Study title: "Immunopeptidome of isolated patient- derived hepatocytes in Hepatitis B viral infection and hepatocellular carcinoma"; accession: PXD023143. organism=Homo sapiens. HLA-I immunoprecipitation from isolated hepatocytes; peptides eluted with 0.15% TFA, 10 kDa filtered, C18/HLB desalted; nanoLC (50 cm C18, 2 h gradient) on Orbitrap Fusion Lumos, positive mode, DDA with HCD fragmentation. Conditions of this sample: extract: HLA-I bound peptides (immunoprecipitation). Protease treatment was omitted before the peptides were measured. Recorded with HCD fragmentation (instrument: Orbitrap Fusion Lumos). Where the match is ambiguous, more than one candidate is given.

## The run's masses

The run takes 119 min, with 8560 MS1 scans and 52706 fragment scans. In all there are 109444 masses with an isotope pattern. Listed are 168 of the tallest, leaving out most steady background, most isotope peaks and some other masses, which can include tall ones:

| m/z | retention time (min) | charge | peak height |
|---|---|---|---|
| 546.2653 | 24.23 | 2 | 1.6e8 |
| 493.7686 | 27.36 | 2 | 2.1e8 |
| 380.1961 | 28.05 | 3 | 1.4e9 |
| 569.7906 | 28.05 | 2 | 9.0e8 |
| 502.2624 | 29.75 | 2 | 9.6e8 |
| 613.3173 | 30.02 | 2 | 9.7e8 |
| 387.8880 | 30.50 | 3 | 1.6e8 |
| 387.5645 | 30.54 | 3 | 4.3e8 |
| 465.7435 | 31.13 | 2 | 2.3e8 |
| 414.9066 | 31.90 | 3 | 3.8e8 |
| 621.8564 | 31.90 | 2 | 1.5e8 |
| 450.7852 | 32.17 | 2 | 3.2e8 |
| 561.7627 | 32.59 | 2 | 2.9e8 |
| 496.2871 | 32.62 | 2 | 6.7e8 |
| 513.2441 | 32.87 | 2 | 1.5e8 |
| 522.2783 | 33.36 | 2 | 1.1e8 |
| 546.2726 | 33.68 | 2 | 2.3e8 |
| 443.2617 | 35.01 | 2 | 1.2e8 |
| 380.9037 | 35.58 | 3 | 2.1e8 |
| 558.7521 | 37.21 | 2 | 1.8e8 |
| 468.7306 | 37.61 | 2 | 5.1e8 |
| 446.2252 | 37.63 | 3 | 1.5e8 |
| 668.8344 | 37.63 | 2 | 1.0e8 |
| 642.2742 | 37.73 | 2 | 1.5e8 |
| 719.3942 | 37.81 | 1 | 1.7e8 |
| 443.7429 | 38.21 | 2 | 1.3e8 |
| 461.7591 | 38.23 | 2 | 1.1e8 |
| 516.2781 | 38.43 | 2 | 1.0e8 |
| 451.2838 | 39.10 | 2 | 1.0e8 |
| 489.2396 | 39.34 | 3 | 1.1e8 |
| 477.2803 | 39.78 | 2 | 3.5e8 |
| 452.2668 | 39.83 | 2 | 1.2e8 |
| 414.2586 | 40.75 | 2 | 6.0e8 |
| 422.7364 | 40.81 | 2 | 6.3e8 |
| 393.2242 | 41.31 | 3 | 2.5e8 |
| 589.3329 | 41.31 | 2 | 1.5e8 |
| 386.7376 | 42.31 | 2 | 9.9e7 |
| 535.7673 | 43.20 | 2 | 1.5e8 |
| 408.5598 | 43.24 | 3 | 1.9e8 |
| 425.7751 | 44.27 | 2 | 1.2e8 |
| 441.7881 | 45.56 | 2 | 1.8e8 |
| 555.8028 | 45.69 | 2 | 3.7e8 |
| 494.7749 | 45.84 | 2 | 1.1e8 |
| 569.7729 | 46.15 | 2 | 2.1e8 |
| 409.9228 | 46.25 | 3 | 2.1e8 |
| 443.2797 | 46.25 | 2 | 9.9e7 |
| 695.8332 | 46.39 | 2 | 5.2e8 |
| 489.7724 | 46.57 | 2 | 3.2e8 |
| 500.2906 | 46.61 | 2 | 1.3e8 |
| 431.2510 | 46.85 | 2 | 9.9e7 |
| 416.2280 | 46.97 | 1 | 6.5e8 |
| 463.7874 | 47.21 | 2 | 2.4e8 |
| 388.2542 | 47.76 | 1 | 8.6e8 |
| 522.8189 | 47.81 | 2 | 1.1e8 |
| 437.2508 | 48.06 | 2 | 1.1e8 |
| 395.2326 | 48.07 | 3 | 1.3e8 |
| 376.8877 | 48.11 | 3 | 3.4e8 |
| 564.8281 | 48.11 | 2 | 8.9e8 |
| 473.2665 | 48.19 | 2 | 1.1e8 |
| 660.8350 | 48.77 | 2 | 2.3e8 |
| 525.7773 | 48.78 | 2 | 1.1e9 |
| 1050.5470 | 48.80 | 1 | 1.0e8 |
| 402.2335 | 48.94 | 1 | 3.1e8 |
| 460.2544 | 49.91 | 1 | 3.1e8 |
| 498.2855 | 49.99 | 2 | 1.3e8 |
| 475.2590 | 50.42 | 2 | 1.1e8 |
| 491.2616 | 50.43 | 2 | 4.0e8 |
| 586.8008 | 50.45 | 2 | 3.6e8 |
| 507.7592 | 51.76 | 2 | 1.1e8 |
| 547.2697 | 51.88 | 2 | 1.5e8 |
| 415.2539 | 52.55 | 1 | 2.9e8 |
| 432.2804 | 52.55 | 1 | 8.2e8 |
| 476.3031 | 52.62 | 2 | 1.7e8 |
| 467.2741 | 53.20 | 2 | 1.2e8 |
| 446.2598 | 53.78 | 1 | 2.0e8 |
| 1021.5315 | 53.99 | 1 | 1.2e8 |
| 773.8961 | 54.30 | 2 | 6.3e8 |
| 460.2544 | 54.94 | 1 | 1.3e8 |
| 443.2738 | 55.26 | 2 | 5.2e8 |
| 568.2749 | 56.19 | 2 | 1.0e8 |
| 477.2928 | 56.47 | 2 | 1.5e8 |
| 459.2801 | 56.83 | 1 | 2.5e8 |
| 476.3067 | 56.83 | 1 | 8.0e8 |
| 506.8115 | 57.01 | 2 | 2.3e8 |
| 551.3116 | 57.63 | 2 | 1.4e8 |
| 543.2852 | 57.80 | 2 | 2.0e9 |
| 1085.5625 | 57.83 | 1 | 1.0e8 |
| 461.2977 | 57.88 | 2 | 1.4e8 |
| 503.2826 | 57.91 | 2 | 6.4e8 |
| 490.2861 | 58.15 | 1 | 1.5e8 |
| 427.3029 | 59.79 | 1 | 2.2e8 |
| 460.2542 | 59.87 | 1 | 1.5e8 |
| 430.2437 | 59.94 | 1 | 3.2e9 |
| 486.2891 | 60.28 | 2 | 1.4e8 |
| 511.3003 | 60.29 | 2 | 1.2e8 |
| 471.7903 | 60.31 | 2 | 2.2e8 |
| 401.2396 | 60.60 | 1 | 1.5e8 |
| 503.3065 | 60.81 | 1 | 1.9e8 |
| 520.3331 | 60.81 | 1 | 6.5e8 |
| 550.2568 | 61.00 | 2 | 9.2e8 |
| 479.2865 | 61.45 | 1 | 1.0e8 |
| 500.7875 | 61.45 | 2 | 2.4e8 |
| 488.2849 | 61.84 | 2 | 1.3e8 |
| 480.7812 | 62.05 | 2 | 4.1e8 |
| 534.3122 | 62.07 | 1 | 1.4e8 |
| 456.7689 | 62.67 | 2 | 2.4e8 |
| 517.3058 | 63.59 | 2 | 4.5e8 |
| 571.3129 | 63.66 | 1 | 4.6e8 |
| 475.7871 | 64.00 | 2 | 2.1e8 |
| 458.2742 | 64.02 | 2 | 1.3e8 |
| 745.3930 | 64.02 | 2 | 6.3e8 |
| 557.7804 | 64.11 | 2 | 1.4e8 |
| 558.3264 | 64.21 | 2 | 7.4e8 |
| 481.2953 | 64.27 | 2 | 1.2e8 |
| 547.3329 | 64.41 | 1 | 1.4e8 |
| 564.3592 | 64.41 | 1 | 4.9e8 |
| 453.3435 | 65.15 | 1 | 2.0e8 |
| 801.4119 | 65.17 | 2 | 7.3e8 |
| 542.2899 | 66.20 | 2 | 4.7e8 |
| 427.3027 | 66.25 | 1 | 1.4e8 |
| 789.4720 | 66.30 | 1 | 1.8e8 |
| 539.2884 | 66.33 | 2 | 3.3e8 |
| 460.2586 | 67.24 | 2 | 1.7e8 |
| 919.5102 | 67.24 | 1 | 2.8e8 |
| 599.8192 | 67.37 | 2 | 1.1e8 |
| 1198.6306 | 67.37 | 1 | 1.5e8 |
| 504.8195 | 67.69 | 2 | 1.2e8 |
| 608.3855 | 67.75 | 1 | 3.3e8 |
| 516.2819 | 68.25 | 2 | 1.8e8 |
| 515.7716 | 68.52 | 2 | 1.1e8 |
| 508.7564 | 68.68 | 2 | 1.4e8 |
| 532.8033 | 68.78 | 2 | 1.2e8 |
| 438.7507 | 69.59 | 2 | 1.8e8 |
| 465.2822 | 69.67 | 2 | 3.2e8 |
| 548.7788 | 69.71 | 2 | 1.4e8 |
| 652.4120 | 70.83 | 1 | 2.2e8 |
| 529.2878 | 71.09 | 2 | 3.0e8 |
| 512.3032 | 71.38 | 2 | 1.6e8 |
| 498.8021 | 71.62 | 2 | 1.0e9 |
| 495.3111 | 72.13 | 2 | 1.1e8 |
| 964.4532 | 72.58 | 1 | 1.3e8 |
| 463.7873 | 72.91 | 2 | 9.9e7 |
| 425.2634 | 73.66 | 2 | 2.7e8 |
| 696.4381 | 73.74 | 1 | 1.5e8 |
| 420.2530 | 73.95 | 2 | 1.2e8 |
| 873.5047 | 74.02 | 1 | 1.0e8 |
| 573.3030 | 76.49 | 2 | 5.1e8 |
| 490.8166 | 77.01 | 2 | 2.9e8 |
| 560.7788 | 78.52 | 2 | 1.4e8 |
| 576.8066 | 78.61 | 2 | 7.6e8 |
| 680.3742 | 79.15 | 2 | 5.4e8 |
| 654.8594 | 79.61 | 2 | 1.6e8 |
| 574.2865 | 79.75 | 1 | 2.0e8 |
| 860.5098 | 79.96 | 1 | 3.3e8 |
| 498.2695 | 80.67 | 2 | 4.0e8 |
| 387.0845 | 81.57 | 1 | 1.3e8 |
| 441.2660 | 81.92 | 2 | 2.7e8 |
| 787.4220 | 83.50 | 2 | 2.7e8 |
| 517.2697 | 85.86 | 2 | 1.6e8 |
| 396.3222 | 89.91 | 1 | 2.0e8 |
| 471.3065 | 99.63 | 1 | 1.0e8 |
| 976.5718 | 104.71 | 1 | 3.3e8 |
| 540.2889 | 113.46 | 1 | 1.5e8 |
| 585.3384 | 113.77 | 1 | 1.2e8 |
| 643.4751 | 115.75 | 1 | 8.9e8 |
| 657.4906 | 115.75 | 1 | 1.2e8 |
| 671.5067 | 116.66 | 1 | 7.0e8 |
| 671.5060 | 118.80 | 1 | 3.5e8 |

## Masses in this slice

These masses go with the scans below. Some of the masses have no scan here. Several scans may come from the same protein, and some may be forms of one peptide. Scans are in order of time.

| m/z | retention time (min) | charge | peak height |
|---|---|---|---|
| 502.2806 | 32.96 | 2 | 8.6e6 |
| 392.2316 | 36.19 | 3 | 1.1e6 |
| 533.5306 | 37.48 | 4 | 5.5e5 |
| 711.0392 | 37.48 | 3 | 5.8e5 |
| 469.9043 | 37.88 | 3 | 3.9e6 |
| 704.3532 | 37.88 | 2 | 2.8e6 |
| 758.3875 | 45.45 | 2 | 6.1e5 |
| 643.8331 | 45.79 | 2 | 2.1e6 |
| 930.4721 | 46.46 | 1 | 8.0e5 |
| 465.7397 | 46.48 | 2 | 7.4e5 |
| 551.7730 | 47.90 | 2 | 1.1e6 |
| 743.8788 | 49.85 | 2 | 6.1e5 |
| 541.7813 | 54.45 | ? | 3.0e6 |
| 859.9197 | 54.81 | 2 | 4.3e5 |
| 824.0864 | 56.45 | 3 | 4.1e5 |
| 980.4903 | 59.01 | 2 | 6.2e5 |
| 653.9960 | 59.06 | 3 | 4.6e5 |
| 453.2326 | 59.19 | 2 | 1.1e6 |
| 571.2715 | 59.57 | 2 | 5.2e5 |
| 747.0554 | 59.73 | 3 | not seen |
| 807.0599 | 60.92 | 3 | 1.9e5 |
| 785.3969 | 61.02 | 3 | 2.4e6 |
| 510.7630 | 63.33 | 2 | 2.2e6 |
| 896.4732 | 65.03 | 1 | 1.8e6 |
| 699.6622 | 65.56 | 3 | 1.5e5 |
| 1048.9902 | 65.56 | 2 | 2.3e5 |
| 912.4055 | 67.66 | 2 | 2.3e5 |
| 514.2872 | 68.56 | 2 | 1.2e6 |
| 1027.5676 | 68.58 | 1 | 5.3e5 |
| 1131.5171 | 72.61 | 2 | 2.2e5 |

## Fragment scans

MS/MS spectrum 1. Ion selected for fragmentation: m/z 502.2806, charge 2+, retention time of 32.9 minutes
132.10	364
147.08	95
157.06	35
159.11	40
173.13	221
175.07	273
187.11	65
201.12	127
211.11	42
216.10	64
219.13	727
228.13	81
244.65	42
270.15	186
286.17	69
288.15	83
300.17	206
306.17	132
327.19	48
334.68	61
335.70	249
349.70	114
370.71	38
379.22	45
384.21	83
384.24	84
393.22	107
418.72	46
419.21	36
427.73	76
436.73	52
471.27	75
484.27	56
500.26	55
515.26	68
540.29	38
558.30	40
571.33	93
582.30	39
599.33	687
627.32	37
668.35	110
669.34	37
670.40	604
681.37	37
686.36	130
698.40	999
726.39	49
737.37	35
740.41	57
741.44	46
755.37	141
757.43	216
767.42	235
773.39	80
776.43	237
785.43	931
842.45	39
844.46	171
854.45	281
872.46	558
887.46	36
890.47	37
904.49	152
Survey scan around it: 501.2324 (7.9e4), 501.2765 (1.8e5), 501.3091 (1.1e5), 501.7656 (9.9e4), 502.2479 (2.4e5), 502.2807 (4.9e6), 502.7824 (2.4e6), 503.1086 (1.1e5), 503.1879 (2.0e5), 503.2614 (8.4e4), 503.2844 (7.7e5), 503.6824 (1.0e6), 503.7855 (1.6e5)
Proposed peptides:
#1 VQRSQVSSI [99%]
From: DENN domain-containing protein 4C (DENND4C, Q5VZ89)
Assignments:
132.10: y1
147.08: int. SS-28
157.06: int. SS-18
159.11: int. VS-28
175.07: int. SS
187.11: int. VS
201.12: y2-18
211.11: b2-17
216.10: int. SQ
219.13: y2
228.13: b2
288.15: y3-18
300.17: b5^2
306.17: y3
349.70: b6^2
384.21: b7-18^2
384.24: b3
393.22: b7^2
427.73: b8-18^2
436.73: b8^2
471.27: b4
500.26: int. QRSQ
571.33: a5
582.30: b5-17
599.33: b5
670.40: a6
681.37: b6-17
698.40: b6
757.43: a7
767.42: b7-18
776.43: y7
785.43: b7
844.46: a8
854.45: b8-18
872.46: b8
887.46: y8-17
904.49: y8

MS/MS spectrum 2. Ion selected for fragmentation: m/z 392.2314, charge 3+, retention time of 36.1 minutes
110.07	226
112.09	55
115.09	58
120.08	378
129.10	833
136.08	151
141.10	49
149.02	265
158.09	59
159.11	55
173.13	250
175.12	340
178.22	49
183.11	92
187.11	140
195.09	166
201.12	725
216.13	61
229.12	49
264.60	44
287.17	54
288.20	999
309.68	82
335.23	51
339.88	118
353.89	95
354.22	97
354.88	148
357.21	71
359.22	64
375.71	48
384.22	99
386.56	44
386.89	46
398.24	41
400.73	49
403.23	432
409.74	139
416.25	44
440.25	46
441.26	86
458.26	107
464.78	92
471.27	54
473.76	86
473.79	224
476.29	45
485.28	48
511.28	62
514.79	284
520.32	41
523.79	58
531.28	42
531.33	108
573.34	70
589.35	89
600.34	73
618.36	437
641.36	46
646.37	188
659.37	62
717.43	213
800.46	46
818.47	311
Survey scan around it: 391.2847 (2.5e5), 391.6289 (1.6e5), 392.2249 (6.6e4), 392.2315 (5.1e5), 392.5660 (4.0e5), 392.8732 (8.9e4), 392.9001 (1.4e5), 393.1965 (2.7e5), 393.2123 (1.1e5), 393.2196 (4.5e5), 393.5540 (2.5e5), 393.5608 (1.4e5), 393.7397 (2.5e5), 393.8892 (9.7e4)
Proposed peptides:
#1 DLKTVSKDLR [99%]
From: DENN domain-containing protein 4C (DENND4C, Q5VZ89)
Assignments:
112.09: imm(R-17)
158.09: y1-17
159.11: int. VS-28
175.12: y1
187.11: int. VS
201.12: a2
216.13: int. SK
229.12: b2
288.20: y2
309.68: y5^2
353.89: y9^3
354.22: y9^3 13C
357.21: b3
359.22: y6^2
386.56: precursor-17^3
386.89: precursor-17^3 13C
400.73: y7-18^2
403.23: y3
409.74: y7^2
416.25: int. KTVS
440.25: b4-18
458.26: b4
464.78: y8-18^2
473.79: y8^2
531.33: y4
600.34: y5-18
618.36: y5
717.43: y6
800.46: y7-18
818.47: y7

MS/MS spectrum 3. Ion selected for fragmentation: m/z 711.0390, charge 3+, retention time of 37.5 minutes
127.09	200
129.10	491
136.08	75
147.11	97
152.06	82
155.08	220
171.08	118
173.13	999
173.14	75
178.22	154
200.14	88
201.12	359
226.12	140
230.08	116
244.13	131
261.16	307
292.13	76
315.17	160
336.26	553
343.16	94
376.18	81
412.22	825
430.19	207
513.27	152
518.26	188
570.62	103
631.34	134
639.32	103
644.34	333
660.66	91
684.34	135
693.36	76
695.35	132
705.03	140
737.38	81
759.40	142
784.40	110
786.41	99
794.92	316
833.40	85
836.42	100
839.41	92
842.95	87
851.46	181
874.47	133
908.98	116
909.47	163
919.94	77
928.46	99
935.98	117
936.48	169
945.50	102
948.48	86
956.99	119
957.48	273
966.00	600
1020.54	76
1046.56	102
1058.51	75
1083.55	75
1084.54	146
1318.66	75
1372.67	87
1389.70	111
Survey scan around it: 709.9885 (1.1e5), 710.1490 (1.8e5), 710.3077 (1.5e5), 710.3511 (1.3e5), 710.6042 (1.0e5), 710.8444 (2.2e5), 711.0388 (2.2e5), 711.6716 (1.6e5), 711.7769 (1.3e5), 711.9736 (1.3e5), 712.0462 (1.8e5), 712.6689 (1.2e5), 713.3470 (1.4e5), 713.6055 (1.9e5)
Proposed peptides:
#1 TVNDIAKANGTTADKIAADNK [99%]
From: Immunoglobulin G-binding protein A (spa, P38507, Staphylococcus aureus), a common contaminant
Assignments:
129.10: y1-18
147.11: y1
173.13: a2
200.14: int. AK
201.12: b2
230.08: int. ND
244.13: y2-17
261.16: y2
315.17: b3
343.16: int. NDI
376.18: y3
430.19: b4
518.26: y5
631.34: y6
644.34: y19^3
695.35: y14^2
705.03: precursor-18^3
759.40: y15^2
786.41: y16-17^2
794.92: y16^2
842.95: b17^2
851.46: y17^2
874.47: y8
908.98: y18^2
909.47: b9-18
935.98: b19^2
936.48: b19^2 13C
945.50: y9
956.99: y19-18^2
957.48: y19-17^2
966.00: y19^2
1046.56: y10
1318.66: y13
1372.67: b14
1389.70: y14

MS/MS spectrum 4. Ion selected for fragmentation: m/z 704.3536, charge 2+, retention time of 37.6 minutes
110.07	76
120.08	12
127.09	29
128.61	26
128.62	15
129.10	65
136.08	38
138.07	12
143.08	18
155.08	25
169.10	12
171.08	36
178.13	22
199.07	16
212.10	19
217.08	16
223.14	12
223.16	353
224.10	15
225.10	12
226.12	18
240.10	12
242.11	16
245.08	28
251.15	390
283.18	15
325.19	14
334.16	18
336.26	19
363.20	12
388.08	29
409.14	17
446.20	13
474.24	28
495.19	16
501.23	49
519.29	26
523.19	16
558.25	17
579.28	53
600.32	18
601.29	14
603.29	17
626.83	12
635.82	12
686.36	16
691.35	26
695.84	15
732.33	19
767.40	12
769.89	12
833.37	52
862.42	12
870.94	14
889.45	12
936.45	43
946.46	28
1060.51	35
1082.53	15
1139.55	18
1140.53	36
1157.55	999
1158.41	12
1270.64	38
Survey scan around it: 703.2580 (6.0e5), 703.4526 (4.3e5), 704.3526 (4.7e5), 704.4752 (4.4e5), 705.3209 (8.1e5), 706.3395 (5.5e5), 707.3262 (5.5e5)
Proposed peptides:
#1 HLPNLTEEQRNG [99%]
From: Immunoglobulin G-binding protein A (spa, P38507, Staphylococcus aureus), a common contaminant
Assignments:
110.07: imm(H)
212.10: int. PN
223.16: a2
251.15: b2
325.19: int. LPN
474.24: y4
579.28: y10^2
601.29: b10-17^2
603.29: y5
626.83: y11-18^2
635.82: y11^2
695.84: precursor-17^2
732.33: y6
833.37: y7
946.46: y8
1060.51: y9
1139.55: y10-18
1140.53: y10-17
1157.55: y10
1270.64: y11

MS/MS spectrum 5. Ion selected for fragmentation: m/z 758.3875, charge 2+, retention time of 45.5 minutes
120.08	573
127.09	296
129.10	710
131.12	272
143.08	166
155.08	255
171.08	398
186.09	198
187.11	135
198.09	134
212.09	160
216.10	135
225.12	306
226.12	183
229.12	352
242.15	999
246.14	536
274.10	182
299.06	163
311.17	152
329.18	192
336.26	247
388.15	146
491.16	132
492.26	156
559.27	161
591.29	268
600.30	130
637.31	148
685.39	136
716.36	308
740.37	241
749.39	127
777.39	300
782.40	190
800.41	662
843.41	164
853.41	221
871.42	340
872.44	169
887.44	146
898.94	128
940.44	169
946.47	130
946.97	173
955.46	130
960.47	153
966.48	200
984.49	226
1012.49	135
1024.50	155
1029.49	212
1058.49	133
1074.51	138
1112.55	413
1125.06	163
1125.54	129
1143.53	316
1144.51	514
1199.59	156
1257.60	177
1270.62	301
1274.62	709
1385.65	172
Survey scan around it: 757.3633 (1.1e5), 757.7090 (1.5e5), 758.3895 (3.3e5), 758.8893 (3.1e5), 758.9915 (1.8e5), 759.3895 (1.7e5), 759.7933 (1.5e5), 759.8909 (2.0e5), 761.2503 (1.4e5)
Proposed peptides:
#1 IQSLKDDPSQSANL [99%]
From: Immunoglobulin G-binding protein A (spa, P38507, Staphylococcus aureus), a common contaminant
Assignments:
186.09: int. AN
198.09: int. QS-18
216.10: int. QS
225.12: b2-17
229.12: y2-17
242.15: b2
246.14: y2
311.17: b3-18
329.18: b3
591.29: b11-18^2
600.30: b11^2
685.39: b6
716.36: y7
749.39: precursor-18^2
782.40: b7-18
800.41: b7
966.48: b9-18
984.49: b9
1074.51: y10
1112.55: b10
1199.59: b11
1257.60: y12-17
1270.62: b12
1274.62: y12
1385.65: y13-17

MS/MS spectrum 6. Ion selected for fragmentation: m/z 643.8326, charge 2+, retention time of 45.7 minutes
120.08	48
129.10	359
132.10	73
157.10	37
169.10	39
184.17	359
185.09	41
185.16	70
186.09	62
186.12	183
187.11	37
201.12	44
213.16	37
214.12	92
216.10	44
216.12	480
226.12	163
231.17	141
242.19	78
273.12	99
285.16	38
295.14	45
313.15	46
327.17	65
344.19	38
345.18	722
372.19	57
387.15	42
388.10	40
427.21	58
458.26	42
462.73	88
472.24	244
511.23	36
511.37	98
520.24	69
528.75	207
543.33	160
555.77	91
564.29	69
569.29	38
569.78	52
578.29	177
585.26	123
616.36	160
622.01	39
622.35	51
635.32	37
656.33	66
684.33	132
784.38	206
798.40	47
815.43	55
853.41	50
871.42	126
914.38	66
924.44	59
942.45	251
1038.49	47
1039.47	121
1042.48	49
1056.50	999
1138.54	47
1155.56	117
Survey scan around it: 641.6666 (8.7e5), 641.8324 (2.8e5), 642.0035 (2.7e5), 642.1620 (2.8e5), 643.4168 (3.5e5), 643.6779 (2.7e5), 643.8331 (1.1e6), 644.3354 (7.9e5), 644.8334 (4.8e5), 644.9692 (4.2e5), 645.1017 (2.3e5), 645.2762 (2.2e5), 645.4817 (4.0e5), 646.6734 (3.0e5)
Proposed peptides:
#1 LKDDPSQSANVL [98%]
From: Immunoglobulin G-binding protein A (spa, P38507, Staphylococcus aureus), a common contaminant
Assignments:
132.10: y1
157.10: int. PS-28
185.09: int. PS
186.09: int. AN
186.12: int. NV-28
213.16: y2-18
214.12: int. NV
216.10: int. SQ
231.17: y2
242.19: b2
273.12: int. SAN
285.16: int. ANV
295.14: int. PSQ-18
313.15: int. PSQ
372.19: int. SANV
427.21: b8-18^2
462.73: b9-18^2
472.24: b4
520.24: b10-17^2
528.75: b10^2
569.29: b5
569.78: b11-17^2
578.29: b11^2
585.26: int. PSQSAN
635.32: precursor-17^2
656.33: b6
784.38: b7
798.40: y8-17
815.43: y8
853.41: b8-18
871.42: b8
924.44: b9-18
942.45: b9
1038.49: b10-18
1039.47: b10-17
1056.50: b10
1138.54: b11-17
1155.56: b11

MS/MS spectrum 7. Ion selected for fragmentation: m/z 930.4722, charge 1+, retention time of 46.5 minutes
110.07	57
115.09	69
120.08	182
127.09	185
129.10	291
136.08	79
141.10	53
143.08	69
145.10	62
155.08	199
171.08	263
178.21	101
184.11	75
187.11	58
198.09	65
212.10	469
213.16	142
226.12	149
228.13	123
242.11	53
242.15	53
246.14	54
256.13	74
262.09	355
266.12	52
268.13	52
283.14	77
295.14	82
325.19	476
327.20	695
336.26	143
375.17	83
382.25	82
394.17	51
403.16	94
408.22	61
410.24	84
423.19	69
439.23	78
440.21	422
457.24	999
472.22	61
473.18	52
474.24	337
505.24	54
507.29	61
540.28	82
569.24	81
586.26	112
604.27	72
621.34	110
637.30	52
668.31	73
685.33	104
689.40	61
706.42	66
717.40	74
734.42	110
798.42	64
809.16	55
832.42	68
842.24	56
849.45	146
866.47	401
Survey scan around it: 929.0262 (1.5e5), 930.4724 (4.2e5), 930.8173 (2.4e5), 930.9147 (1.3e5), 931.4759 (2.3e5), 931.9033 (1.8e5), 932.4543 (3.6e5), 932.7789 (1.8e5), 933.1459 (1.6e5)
Proposed peptides:
#1 VLNM(+15.99)PNLN [99%]
From: Immunoglobulin G-binding protein A (spa, P38507, Staphylococcus aureus), a common contaminant
Assignments:
213.16: b2
228.13: y2-18
246.14: y2
325.19: int. PNL
327.20: b3
375.17: int. LNM(+15.99)
410.24: b4-64
439.23: y4-18
440.21: y4-17
457.24: y4
472.22: int. LNM(+15.99)P
473.18: int. NM(+15.99)PN
474.24: b4
507.29: b5-64
540.28: y5-64
604.27: y5
621.34: b6-64
668.31: b6-17
685.33: b6
734.42: b7-64
798.42: b7
866.47: precursor-64

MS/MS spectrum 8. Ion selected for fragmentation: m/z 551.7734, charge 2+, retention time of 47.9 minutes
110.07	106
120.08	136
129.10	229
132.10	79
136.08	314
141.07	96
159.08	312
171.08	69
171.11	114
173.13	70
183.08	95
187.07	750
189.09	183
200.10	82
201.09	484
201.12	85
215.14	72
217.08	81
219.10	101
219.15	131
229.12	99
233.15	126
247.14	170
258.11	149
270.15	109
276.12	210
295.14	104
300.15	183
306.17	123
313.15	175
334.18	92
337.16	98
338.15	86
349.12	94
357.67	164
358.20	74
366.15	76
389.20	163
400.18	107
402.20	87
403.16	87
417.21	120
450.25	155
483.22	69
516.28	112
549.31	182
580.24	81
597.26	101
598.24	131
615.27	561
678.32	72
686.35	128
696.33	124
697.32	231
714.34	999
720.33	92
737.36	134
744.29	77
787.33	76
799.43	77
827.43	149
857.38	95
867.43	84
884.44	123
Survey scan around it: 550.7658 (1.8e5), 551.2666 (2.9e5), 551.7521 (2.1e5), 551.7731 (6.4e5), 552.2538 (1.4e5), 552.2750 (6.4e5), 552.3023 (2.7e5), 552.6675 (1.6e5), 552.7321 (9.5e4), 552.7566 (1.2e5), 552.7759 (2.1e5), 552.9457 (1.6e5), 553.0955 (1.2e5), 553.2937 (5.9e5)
Proposed peptides:
#1 PSQSTNVLGEA [99%]
From: Immunoglobulin G-binding protein A (spa, P38507, Staphylococcus aureus), a common contaminant
Assignments:
159.08: int. GE-28
171.08: int. ST-18
171.11: int. LG
187.07: int. GE
189.09: int. ST
201.09: y2-18
219.10: y2
258.11: y3-18
276.12: y3
295.14: b3-18
300.15: int. LGE
313.15: b3
389.20: y4
400.18: b4
402.20: int. STNV
483.22: b5-18
597.26: b6-18
598.24: b6-17
615.27: b6
686.35: a7
696.33: b7-18
697.32: b7-17
714.34: b7
799.43: a8
827.43: b8
867.43: b9-17
884.44: b9

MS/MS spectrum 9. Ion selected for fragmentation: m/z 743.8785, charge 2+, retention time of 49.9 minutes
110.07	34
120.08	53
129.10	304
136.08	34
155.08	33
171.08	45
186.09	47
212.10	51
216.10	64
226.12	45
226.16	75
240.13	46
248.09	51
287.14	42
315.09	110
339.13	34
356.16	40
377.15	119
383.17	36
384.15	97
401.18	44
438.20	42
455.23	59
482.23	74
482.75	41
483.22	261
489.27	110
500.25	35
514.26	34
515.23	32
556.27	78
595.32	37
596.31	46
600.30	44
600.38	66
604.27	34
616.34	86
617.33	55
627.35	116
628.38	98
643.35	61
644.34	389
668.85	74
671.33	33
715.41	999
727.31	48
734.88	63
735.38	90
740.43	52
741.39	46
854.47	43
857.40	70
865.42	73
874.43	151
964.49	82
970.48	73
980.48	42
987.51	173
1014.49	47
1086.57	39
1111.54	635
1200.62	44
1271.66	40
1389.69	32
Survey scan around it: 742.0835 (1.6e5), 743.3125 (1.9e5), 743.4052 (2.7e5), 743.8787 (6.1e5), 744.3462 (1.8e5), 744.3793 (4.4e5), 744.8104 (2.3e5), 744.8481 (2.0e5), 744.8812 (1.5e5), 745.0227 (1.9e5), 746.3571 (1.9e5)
Proposed peptides:
#1 QSANVLGEAQKLND [99%]
From: Immunoglobulin G-binding protein A (spa, P38507, Staphylococcus aureus), a common contaminant
Assignments:
216.10: b2
248.09: y2
287.14: b3
383.17: b4-18
384.15: b4-17
401.18: b4
482.23: b5-18
483.22: b5-17
489.27: y4
500.25: b5
595.32: b6-18
600.30: y5-17
671.33: y6-17
734.88: precursor-18^2
735.38: precursor-18^2 13C
857.40: y8-17
874.43: y8
970.48: y9-17
980.48: b10-18
987.51: y9
1086.57: y10
1200.62: y11
1271.66: y12

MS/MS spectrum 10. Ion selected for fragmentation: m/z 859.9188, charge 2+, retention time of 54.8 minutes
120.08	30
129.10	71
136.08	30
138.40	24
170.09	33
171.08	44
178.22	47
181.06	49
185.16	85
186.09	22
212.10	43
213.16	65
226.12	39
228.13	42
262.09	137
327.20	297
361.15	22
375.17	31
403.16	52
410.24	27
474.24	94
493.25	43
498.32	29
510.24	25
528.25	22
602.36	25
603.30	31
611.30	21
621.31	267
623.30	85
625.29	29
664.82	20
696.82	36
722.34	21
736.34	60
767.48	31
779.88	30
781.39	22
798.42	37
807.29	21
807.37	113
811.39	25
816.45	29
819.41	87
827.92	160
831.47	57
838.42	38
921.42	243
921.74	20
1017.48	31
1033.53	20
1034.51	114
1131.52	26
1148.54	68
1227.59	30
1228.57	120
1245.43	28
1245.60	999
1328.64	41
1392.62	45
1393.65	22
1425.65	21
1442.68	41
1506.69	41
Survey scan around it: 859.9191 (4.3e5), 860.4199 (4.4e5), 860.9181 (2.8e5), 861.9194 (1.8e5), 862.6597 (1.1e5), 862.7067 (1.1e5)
Compared with scan 7, this peptide measures about 788.36 Da heavier. Recurring here: scan 7's b2, b3, b4 and b7. Shifted by that mass: that scan's y2 to 1034.51 (y9 here), y4 to 1245.60 (y11 here), y5 to 1392.62 (y12 here).
Proposed peptides:
#1 VLNM(+15.99)PNLNADQRNGF [99%]
From: Immunoglobulin G-binding protein A (spa, P38507, Staphylococcus aureus), a common contaminant
Assignments:
120.08: imm(F)
185.16: a2
186.09: int. NA
212.10: int. PN
213.16: b2
228.13: int. LN
262.09: int. NM(+15.99)
327.20: b3
375.17: int. LNM(+15.99)
410.24: b4-64
474.24: b4
493.25: y4
621.31: y5
623.30: y11^2
625.29: int. PNLNAD
664.82: y12-64^2
696.82: y12^2
736.34: y6
781.39: b7-17
798.42: b7
807.37: y7
827.92: precursor-64^2
921.42: y8
1017.48: y9-17
1034.51: y9
1131.52: y10-17
1148.54: y10
1227.59: y11-18
1228.57: y11-17
1245.60: y11
1328.64: y12-64
1392.62: y12
1442.68: y13-64

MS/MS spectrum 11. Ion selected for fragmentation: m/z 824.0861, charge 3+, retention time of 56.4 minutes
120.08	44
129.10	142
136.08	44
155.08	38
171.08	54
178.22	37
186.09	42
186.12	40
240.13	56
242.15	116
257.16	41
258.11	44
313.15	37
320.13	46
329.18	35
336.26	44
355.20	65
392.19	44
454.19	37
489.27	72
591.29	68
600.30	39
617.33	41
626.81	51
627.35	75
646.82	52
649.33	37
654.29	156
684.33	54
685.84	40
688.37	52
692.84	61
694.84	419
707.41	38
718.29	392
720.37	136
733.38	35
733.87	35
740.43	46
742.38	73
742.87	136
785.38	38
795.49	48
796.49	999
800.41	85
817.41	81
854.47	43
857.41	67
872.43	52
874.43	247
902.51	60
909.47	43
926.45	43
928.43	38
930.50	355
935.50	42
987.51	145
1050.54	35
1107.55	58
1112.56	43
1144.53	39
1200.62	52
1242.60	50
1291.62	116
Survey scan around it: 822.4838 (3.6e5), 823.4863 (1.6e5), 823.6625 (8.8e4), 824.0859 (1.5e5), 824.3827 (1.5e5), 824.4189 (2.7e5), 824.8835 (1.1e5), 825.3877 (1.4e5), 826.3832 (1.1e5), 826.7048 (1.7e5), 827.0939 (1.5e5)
Against scan 9, this peptide measures about 983.49 Da heavier. Recurring here: that scan's y4, y8, y9 and y11.
Proposed peptides:
#1 IQSLKDDPSQSANVLGEAQKLND [99%]
From: Immunoglobulin G-binding protein A (spa, P38507, Staphylococcus aureus), a common contaminant
Assignments:
242.15: b2
258.11: int. GEA
313.15: int. PSQ
329.18: b3
392.19: b7-17^2
489.27: y4
591.29: b11-18^2
600.30: b11^2
617.33: y5
626.81: b12-18^2
684.33: b13-17^2
688.37: y6
692.84: b13^2
733.38: b14-18^2
733.87: b14-17^2
742.38: b14^2
800.41: b7
817.41: y7
857.41: y8-17
874.43: y8
987.51: y9
1112.56: b10
1200.62: y11

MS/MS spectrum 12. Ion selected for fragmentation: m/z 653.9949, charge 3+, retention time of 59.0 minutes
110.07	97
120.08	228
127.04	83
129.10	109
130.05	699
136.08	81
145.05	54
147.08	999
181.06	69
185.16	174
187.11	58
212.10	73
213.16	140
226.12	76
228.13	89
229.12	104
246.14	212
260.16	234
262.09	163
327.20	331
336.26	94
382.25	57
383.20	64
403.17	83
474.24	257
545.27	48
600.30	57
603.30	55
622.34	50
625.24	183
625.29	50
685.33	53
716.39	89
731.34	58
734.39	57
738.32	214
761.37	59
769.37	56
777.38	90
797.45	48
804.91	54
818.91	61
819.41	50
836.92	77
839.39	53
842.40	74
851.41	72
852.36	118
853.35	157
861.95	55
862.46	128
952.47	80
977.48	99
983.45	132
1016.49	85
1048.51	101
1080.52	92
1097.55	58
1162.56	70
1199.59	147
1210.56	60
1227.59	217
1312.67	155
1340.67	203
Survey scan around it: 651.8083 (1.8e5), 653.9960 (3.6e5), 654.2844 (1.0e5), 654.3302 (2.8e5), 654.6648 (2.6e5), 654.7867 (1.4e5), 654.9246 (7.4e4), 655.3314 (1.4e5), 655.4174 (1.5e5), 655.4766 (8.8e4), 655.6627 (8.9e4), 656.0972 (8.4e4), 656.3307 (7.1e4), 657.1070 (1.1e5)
Relative to scan 10, the neutral mass is about 241.14 Da heavier. The peaks in common include scan 10's b2, b3 and b4. Moved by the same mass: scan 10's y4 to 734.39 (y6 here), y5 to 862.46 (y7 here), y6 to 977.48 (y8 here), y7 to 1048.51 (y9 here), y8 to 1162.56 (y10 here).
Proposed peptides:
#1 VLNM(+15.99)PNLNADQRNGFIQ [99%]
From: Immunoglobulin G-binding protein A (spa, P38507, Staphylococcus aureus), a common contaminant
Assignments:
120.08: imm(F)
130.05: y1-17
147.08: y1
185.16: a2
212.10: int. PN
213.16: b2
228.13: int. LN
260.16: y2
262.09: int. NM(+15.99)
327.20: b3
474.24: b4
685.33: b6
734.39: y6
777.38: b14^2
842.40: b15-17^2
862.46: y7
977.48: y8
1048.51: y9
1080.52: b10-18
1162.56: y10

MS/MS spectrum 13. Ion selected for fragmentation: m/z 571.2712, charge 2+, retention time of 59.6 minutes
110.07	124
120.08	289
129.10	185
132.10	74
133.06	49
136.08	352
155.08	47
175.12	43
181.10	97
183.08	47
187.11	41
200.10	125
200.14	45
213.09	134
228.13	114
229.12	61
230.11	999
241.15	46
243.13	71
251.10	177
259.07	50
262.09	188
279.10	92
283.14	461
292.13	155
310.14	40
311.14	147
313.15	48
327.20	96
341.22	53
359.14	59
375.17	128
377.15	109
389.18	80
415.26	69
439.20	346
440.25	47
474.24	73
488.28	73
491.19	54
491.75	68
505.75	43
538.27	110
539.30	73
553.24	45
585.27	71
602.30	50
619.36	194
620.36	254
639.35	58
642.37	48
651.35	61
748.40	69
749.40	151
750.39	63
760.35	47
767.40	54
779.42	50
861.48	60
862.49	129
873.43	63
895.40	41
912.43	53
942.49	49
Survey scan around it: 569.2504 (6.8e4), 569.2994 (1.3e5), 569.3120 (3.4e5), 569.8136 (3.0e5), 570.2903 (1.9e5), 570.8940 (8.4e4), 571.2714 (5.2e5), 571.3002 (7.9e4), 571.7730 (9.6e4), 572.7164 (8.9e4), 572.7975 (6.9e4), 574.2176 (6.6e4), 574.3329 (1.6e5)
Proposed peptides:
#1 FYQVLNM(+15.99)PN [99%]
From: Immunoglobulin G-binding protein A (spa, P38507, Staphylococcus aureus), a common contaminant
Assignments:
120.08: imm(F)
133.06: y1
136.08: imm(Y)
200.14: int. QV-28
213.09: y2-17
228.13: int. QV
230.11: y2
262.09: int. NM(+15.99)
283.14: a2
292.13: int. YQ
311.14: b2
313.15: y3-64
327.20: int. VLN
341.22: int. QVL
359.14: y3-18
375.17: int. LNM(+15.99)
377.15: y3
439.20: b3
474.24: int. VLNM(+15.99)
491.19: y4
538.27: b4
639.35: y6-64
651.35: b5
767.40: y7-64
895.40: b7-17
912.43: b7
Probably co-isolated: AQYHLM(+15.99)LHI (2+), giving y1 132.10, b2 200.10, y5 642.37, b6 760.35, y6 779.42, b7 873.43, y7 942.49

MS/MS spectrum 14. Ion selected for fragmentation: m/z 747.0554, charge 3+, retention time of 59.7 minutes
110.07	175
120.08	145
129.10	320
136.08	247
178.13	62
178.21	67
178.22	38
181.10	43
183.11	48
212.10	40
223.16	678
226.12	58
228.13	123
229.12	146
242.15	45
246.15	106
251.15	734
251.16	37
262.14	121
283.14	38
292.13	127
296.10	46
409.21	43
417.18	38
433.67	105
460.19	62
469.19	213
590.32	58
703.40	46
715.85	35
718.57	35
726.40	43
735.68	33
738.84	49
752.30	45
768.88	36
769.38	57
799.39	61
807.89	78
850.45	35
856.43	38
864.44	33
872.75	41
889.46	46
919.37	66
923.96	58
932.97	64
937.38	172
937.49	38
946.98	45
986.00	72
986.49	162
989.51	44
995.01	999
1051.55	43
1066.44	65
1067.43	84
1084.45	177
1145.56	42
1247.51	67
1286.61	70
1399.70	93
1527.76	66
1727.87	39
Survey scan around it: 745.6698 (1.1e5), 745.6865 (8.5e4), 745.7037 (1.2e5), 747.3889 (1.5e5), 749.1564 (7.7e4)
Compared with scan 4, this peptide measures about 831.45 Da heavier. Recurring here: scan 4's b2. Moved by the same mass, divided by the ion's charge: that scan's y10^2 to 995.01 (y17^2 here), y11^2 to 1051.55 (y18^2 here).
Proposed peptides:
#1 HLPNLTEEQRNGFIQSLKD [90%]
From: Immunoglobulin G-binding protein A (spa, P38507, Staphylococcus aureus), a common contaminant
Assignments:
110.07: imm(H)
120.08: imm(F)
212.10: int. PN
223.16: a2
228.13: int. NL
242.15: int. IQ
251.15: b2
262.14: y2
590.32: y5
703.40: y6
768.88: b13^2
769.38: b13^2 13C
889.46: b15^2
923.96: b16-18^2
932.97: b16^2
986.00: y17-18^2
986.49: y17-17^2
989.51: b17^2
995.01: y17^2
1051.55: y18^2

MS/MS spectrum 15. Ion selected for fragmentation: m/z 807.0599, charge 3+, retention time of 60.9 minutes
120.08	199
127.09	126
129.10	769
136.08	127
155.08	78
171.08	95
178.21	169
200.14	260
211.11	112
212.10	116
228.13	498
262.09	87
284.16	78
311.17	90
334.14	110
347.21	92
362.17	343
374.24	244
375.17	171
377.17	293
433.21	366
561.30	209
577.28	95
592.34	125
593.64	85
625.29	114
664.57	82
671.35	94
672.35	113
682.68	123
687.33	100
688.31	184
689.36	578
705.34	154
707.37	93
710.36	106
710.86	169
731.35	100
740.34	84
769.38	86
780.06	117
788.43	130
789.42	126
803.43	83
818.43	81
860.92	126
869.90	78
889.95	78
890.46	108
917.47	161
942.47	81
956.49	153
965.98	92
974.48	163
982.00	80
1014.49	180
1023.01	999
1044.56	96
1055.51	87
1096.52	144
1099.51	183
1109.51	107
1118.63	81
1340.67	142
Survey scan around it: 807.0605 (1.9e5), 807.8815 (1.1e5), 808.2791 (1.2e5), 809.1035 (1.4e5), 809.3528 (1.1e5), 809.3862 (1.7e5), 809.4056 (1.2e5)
Proposed peptides:
#1 LNM(+15.99)PNLNADQRNGFIQSLKDD [99%]
From: Immunoglobulin G-binding protein A (spa, P38507, Staphylococcus aureus), a common contaminant
Assignments:
120.08: imm(F)
200.14: a2
211.11: b2-17
228.13: b2
311.17: b3-64
375.17: b3
377.17: y3
577.28: y5
625.29: int. PNLNAD
687.33: y6-18
688.31: y6-17
705.34: y6
710.86: y12^2
731.35: y19^3
818.43: y7
860.92: y15^2
917.47: y16^2
974.48: y17^2
1014.49: y18-17^2
1023.01: y18^2
1096.52: y19^2
1109.51: b10-18

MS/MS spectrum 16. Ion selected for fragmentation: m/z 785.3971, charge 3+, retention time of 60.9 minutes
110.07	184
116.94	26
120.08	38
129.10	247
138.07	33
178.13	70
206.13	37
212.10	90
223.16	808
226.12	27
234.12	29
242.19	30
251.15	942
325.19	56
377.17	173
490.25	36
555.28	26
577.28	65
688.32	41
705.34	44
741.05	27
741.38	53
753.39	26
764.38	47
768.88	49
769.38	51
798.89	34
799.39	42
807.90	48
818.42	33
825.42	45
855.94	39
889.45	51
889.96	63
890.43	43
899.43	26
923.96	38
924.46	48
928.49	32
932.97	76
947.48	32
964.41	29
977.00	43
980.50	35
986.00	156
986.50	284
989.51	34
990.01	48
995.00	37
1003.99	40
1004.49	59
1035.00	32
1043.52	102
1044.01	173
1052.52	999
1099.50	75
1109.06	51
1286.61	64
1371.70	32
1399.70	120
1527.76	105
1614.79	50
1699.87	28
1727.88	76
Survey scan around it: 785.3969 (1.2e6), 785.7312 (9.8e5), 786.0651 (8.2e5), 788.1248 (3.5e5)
Relative to scan 14, the neutral mass is about 115.03 Da heavier. The peaks in common include that scan's b2, b13^2, b15^2, b16^2 and b17^2. Shifted by that mass, divided by the ion's charge: scan 14's y2 to 377.17 (y3 here), y5 to 705.34 (y6 here), y6 to 818.42 (y7 here), y17^2 to 1052.52 (y18^2 here), y18^2 to 1109.06 (y19^2 here).
Proposed peptides:
#1 HLPNLTEEQRNGFIQSLKDD [90%]
From: Immunoglobulin G-binding protein A (spa, P38507, Staphylococcus aureus), a common contaminant
Assignments:
110.07: imm(H)
120.08: imm(F)
212.10: int. PN
223.16: a2
242.19: int. LK
251.15: b2
325.19: int. LPN
377.17: y3
490.25: y4
555.28: int. PNLTE
577.28: y5
688.32: y6-17
705.34: y6
768.88: b13^2
769.38: b13^2 13C
818.42: y7
825.42: b14^2
889.45: b15^2
889.96: b15^2 13C
890.43: y15^2
923.96: b16-18^2
924.46: b16-17^2
932.97: b16^2
947.48: y8-18
980.50: b17-18^2
989.51: b17^2
990.01: b17^2 13C
1003.99: y17^2
1004.49: y17^2 13C
1043.52: y18-18^2
1044.01: y18-17^2
1052.52: y18^2
1109.06: y19^2

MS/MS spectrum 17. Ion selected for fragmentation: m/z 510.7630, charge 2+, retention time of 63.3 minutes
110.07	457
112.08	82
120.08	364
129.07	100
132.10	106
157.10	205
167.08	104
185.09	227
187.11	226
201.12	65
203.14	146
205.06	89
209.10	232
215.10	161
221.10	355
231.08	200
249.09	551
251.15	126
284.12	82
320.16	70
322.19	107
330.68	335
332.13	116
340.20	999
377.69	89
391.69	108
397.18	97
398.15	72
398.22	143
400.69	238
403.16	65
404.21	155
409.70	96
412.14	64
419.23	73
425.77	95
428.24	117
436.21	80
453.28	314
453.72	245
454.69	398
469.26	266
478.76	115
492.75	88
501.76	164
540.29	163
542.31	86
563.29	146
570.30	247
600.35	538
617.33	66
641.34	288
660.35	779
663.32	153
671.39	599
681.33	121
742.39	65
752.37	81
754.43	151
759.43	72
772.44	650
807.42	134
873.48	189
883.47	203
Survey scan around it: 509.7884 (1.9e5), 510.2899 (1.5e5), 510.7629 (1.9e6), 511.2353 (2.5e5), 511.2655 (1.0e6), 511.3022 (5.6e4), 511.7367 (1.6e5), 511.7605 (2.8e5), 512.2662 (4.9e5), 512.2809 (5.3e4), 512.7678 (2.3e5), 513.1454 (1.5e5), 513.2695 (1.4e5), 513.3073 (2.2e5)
Proposed peptides:
#1 M(+15.99)TTAFIHAL [99%]
From: DENN domain-containing protein 4C (DENND4C, Q5VZ89)
Assignments:
110.07: imm(H)
120.08: imm(F)
132.10: y1
185.09: b2-64
203.14: y2
209.10: int. HA
221.10: a2
231.08: b2-18
249.09: b2
251.15: int. IH
320.16: int. TAF
322.19: y3-18
332.13: b3-18
340.20: y3
398.22: int. FIH
400.69: b7-18^2
403.16: b4-18
409.70: b7^2
428.24: y8-18^2
436.21: b8-18^2
453.28: y4
469.26: int. AFIH
478.76: precursor-64^2
501.76: precursor-18^2
600.35: y5
617.33: b6-64
663.32: b6-18
671.39: y6
681.33: b6
754.43: y7-18
772.44: y7
873.48: y8

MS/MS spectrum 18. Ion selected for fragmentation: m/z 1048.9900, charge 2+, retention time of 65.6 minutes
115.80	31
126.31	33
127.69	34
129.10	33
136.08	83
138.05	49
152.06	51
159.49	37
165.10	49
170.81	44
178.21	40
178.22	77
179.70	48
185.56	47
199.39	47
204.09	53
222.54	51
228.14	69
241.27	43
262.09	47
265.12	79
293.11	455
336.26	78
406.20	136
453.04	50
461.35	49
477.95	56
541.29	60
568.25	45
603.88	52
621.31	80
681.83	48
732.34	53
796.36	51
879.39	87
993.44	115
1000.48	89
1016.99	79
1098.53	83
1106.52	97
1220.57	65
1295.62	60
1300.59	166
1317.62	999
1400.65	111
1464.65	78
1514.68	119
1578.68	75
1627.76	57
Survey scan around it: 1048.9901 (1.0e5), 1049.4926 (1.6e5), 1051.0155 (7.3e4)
Proposed peptides:
#1 YEILNM(+15.99)PNLNEEQRNGF [99%]
From: Immunoglobulin G-binding protein A (spa, P38507, Staphylococcus aureus), a common contaminant
Assignments:
136.08: imm(Y)
228.14: int. LN
262.09: int. NM(+15.99)
265.12: a2
293.11: b2
406.20: b3
621.31: y5
732.34: y6-18
879.39: y7
993.44: y8
1016.99: precursor-64^2
1106.52: y9
1220.57: y10
1300.59: y11-17
1317.62: y11
1400.65: y12-64
1464.65: y12
1578.68: y13

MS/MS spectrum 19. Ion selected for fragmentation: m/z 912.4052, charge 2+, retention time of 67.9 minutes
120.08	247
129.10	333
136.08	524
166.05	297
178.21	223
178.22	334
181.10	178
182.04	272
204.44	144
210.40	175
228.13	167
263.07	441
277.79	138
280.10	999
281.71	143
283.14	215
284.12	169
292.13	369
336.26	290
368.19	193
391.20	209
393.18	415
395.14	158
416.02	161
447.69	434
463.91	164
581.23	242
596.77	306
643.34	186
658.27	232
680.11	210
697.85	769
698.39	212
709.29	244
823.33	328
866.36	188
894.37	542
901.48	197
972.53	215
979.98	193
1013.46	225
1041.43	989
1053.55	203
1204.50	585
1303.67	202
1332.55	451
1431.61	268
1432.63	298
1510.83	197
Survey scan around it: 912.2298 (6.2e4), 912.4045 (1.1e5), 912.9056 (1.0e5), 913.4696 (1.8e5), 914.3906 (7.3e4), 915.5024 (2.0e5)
Proposed peptides:
#1 HDEAQQNAFYQVLNM(+15.99) [99%]
From: Immunoglobulin G-binding protein A (spa, P38507, Staphylococcus aureus), a common contaminant
Assignments:
120.08: imm(F)
136.08: imm(Y)
166.05: y1
228.13: int. QV
263.07: y2-17
280.10: y2
292.13: int. YQ
391.20: int. YQV
393.18: y3
447.69: b8^2
581.23: b5
658.27: b11-17^2
709.29: b6
823.33: b7
894.37: b8
1041.43: b9
1204.50: b10
1332.55: b11
1431.61: b12
1432.63: b12 13C

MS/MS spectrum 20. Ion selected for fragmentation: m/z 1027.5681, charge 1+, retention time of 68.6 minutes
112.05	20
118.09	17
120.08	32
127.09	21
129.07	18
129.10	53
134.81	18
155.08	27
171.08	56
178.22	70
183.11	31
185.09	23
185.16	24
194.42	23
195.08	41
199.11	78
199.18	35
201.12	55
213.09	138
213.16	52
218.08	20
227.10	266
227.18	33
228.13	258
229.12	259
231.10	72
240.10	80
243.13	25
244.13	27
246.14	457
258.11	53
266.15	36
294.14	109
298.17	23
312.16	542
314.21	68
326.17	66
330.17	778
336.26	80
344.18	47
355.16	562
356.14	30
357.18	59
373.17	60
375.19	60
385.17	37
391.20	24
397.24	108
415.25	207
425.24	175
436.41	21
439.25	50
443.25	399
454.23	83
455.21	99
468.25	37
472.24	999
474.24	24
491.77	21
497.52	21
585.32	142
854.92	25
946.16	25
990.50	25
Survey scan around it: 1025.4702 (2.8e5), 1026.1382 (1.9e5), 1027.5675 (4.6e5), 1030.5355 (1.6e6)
Proposed peptides:
#1 ETVIIPEQV [99%]
From: Zinc finger X-chromosomal protein (ZFX, P17010)
Assignments:
118.09: y1
183.11: int. TV-18
185.16: int. VI-28
199.11: int. PE-28
199.18: int. II-28
201.12: int. TV
213.16: int. VI
227.10: int. PE
227.18: int. II
228.13: y2-18
231.10: b2
240.10: int. EQ-18
246.14: y2
258.11: int. EQ
314.21: int. TVI
330.17: b3
355.16: int. PEQ
357.18: y3-18
375.19: y3
415.25: a4
425.24: b4-18
443.25: b4
454.23: y4-18
455.21: y4-17
468.25: int. IPEQ
472.24: y4
585.32: y5

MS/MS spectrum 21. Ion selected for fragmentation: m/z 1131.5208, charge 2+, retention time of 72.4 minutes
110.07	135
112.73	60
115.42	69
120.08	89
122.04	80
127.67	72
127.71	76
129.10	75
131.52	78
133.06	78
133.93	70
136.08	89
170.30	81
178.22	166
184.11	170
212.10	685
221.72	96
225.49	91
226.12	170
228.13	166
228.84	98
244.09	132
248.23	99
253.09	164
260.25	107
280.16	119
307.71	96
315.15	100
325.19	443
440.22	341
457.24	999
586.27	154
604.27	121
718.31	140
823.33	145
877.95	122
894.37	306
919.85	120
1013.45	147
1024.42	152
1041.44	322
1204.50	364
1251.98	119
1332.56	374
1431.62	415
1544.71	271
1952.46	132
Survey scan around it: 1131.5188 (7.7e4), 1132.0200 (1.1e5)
Against scan 19, this peptide measures about 438.23 Da heavier. The peaks in common include scan 19's b7, b8, b9, b10, b11 and b12. Moved by the same mass: that scan's y1 to 604.27 (y5 here), y2 to 718.31 (y6 here).
Proposed peptides:
#1 HDEAQQNAFYQVLNM(+15.99)PNLN [99%]
From: Immunoglobulin G-binding protein A (spa, P38507, Staphylococcus aureus), a common contaminant
Assignments:
110.07: imm(H)
120.08: imm(F)
133.06: y1
136.08: imm(Y)
184.11: int. PN-28
212.10: int. PN
228.13: y2-18
253.09: b2
325.19: int. PNL
440.22: y4-17
457.24: y4
604.27: y5
718.31: y6
823.33: b7
894.37: b8
1013.45: a9
1024.42: b9-17
1041.44: b9
1204.50: b10
1332.56: b11
1431.62: b12
1544.71: b13

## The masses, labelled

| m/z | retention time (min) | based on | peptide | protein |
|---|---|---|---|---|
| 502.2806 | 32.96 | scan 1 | VQRSQVSSI | DENND4C |
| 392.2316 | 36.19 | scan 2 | DLKTVSKDLR | DENND4C |
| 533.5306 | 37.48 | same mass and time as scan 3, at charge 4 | TVNDIAKANGTTADKIAADNK | spa of Staphylococcus aureus, a contaminant |
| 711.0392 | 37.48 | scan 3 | TVNDIAKANGTTADKIAADNK | spa of Staphylococcus aureus, a contaminant |
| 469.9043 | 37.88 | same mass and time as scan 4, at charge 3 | HLPNLTEEQRNG | spa of Staphylococcus aureus, a contaminant |
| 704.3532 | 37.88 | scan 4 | HLPNLTEEQRNG | spa of Staphylococcus aureus, a contaminant |
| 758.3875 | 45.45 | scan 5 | IQSLKDDPSQSANL | spa of Staphylococcus aureus, a contaminant |
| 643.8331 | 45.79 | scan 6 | LKDDPSQSANVL | spa of Staphylococcus aureus, a contaminant |
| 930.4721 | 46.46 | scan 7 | VLNM(+15.99)PNLN | spa of Staphylococcus aureus, a contaminant |
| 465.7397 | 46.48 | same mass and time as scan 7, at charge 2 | VLNM(+15.99)PNLN | spa of Staphylococcus aureus, a contaminant |
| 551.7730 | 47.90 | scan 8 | PSQSTNVLGEA | spa of Staphylococcus aureus, a contaminant |
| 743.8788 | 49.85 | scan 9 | QSANVLGEAQKLND | spa of Staphylococcus aureus, a contaminant |
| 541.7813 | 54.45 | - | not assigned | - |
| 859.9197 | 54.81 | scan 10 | VLNM(+15.99)PNLNADQRNGF | spa of Staphylococcus aureus, a contaminant |
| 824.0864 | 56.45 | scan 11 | IQSLKDDPSQSANVLGEAQKLND | spa of Staphylococcus aureus, a contaminant |
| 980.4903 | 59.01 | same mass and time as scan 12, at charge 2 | VLNM(+15.99)PNLNADQRNGFIQ | spa of Staphylococcus aureus, a contaminant |
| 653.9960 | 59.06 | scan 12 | VLNM(+15.99)PNLNADQRNGFIQ | spa of Staphylococcus aureus, a contaminant |
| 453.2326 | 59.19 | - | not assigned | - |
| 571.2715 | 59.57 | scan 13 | FYQVLNM(+15.99)PN | spa of Staphylococcus aureus, a contaminant |
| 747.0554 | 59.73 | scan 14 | HLPNLTEEQRNGFIQSLKD | spa of Staphylococcus aureus, a contaminant |
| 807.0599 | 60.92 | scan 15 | LNM(+15.99)PNLNADQRNGFIQSLKDD | spa of Staphylococcus aureus, a contaminant |
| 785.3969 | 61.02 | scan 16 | HLPNLTEEQRNGFIQSLKDD | spa of Staphylococcus aureus, a contaminant |
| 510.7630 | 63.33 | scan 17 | M(+15.99)TTAFIHAL | DENND4C |
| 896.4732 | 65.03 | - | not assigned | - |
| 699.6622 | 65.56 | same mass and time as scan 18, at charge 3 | YEILNM(+15.99)PNLNEEQRNGF | spa of Staphylococcus aureus, a contaminant |
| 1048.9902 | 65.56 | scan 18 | YEILNM(+15.99)PNLNEEQRNGF | spa of Staphylococcus aureus, a contaminant |
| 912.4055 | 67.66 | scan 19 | HDEAQQNAFYQVLNM(+15.99) | spa of Staphylococcus aureus, a contaminant |
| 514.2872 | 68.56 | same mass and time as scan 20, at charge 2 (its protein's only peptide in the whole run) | ETVIIPEQV | ZFX (rests on one peptide) |
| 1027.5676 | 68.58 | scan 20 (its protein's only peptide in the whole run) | ETVIIPEQV | ZFX (rests on one peptide) |
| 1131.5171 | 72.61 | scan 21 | HDEAQQNAFYQVLNM(+15.99)PNLN | spa of Staphylococcus aureus, a contaminant |

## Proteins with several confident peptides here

- Scans 1, 2 and 17: 3 peptides of DENN domain-containing protein 4C (DENND4C, Q5VZ89). These scans cover residues 902-910, 1170-1179 and 1265-1273 of its 1909 residues.
- Scans 3, 4, 5, 6, 7, 8, 9, 10, 11, 12, 13, 14, 15, 16, 18, 19 and 21: 17 peptides of Immunoglobulin G-binding protein A (spa, P38507, Staphylococcus aureus), a common contaminant. These scans cover residues 39-87, 109-125, 133-143, 184-197, 287-306 and 422-442 of its 508 residues.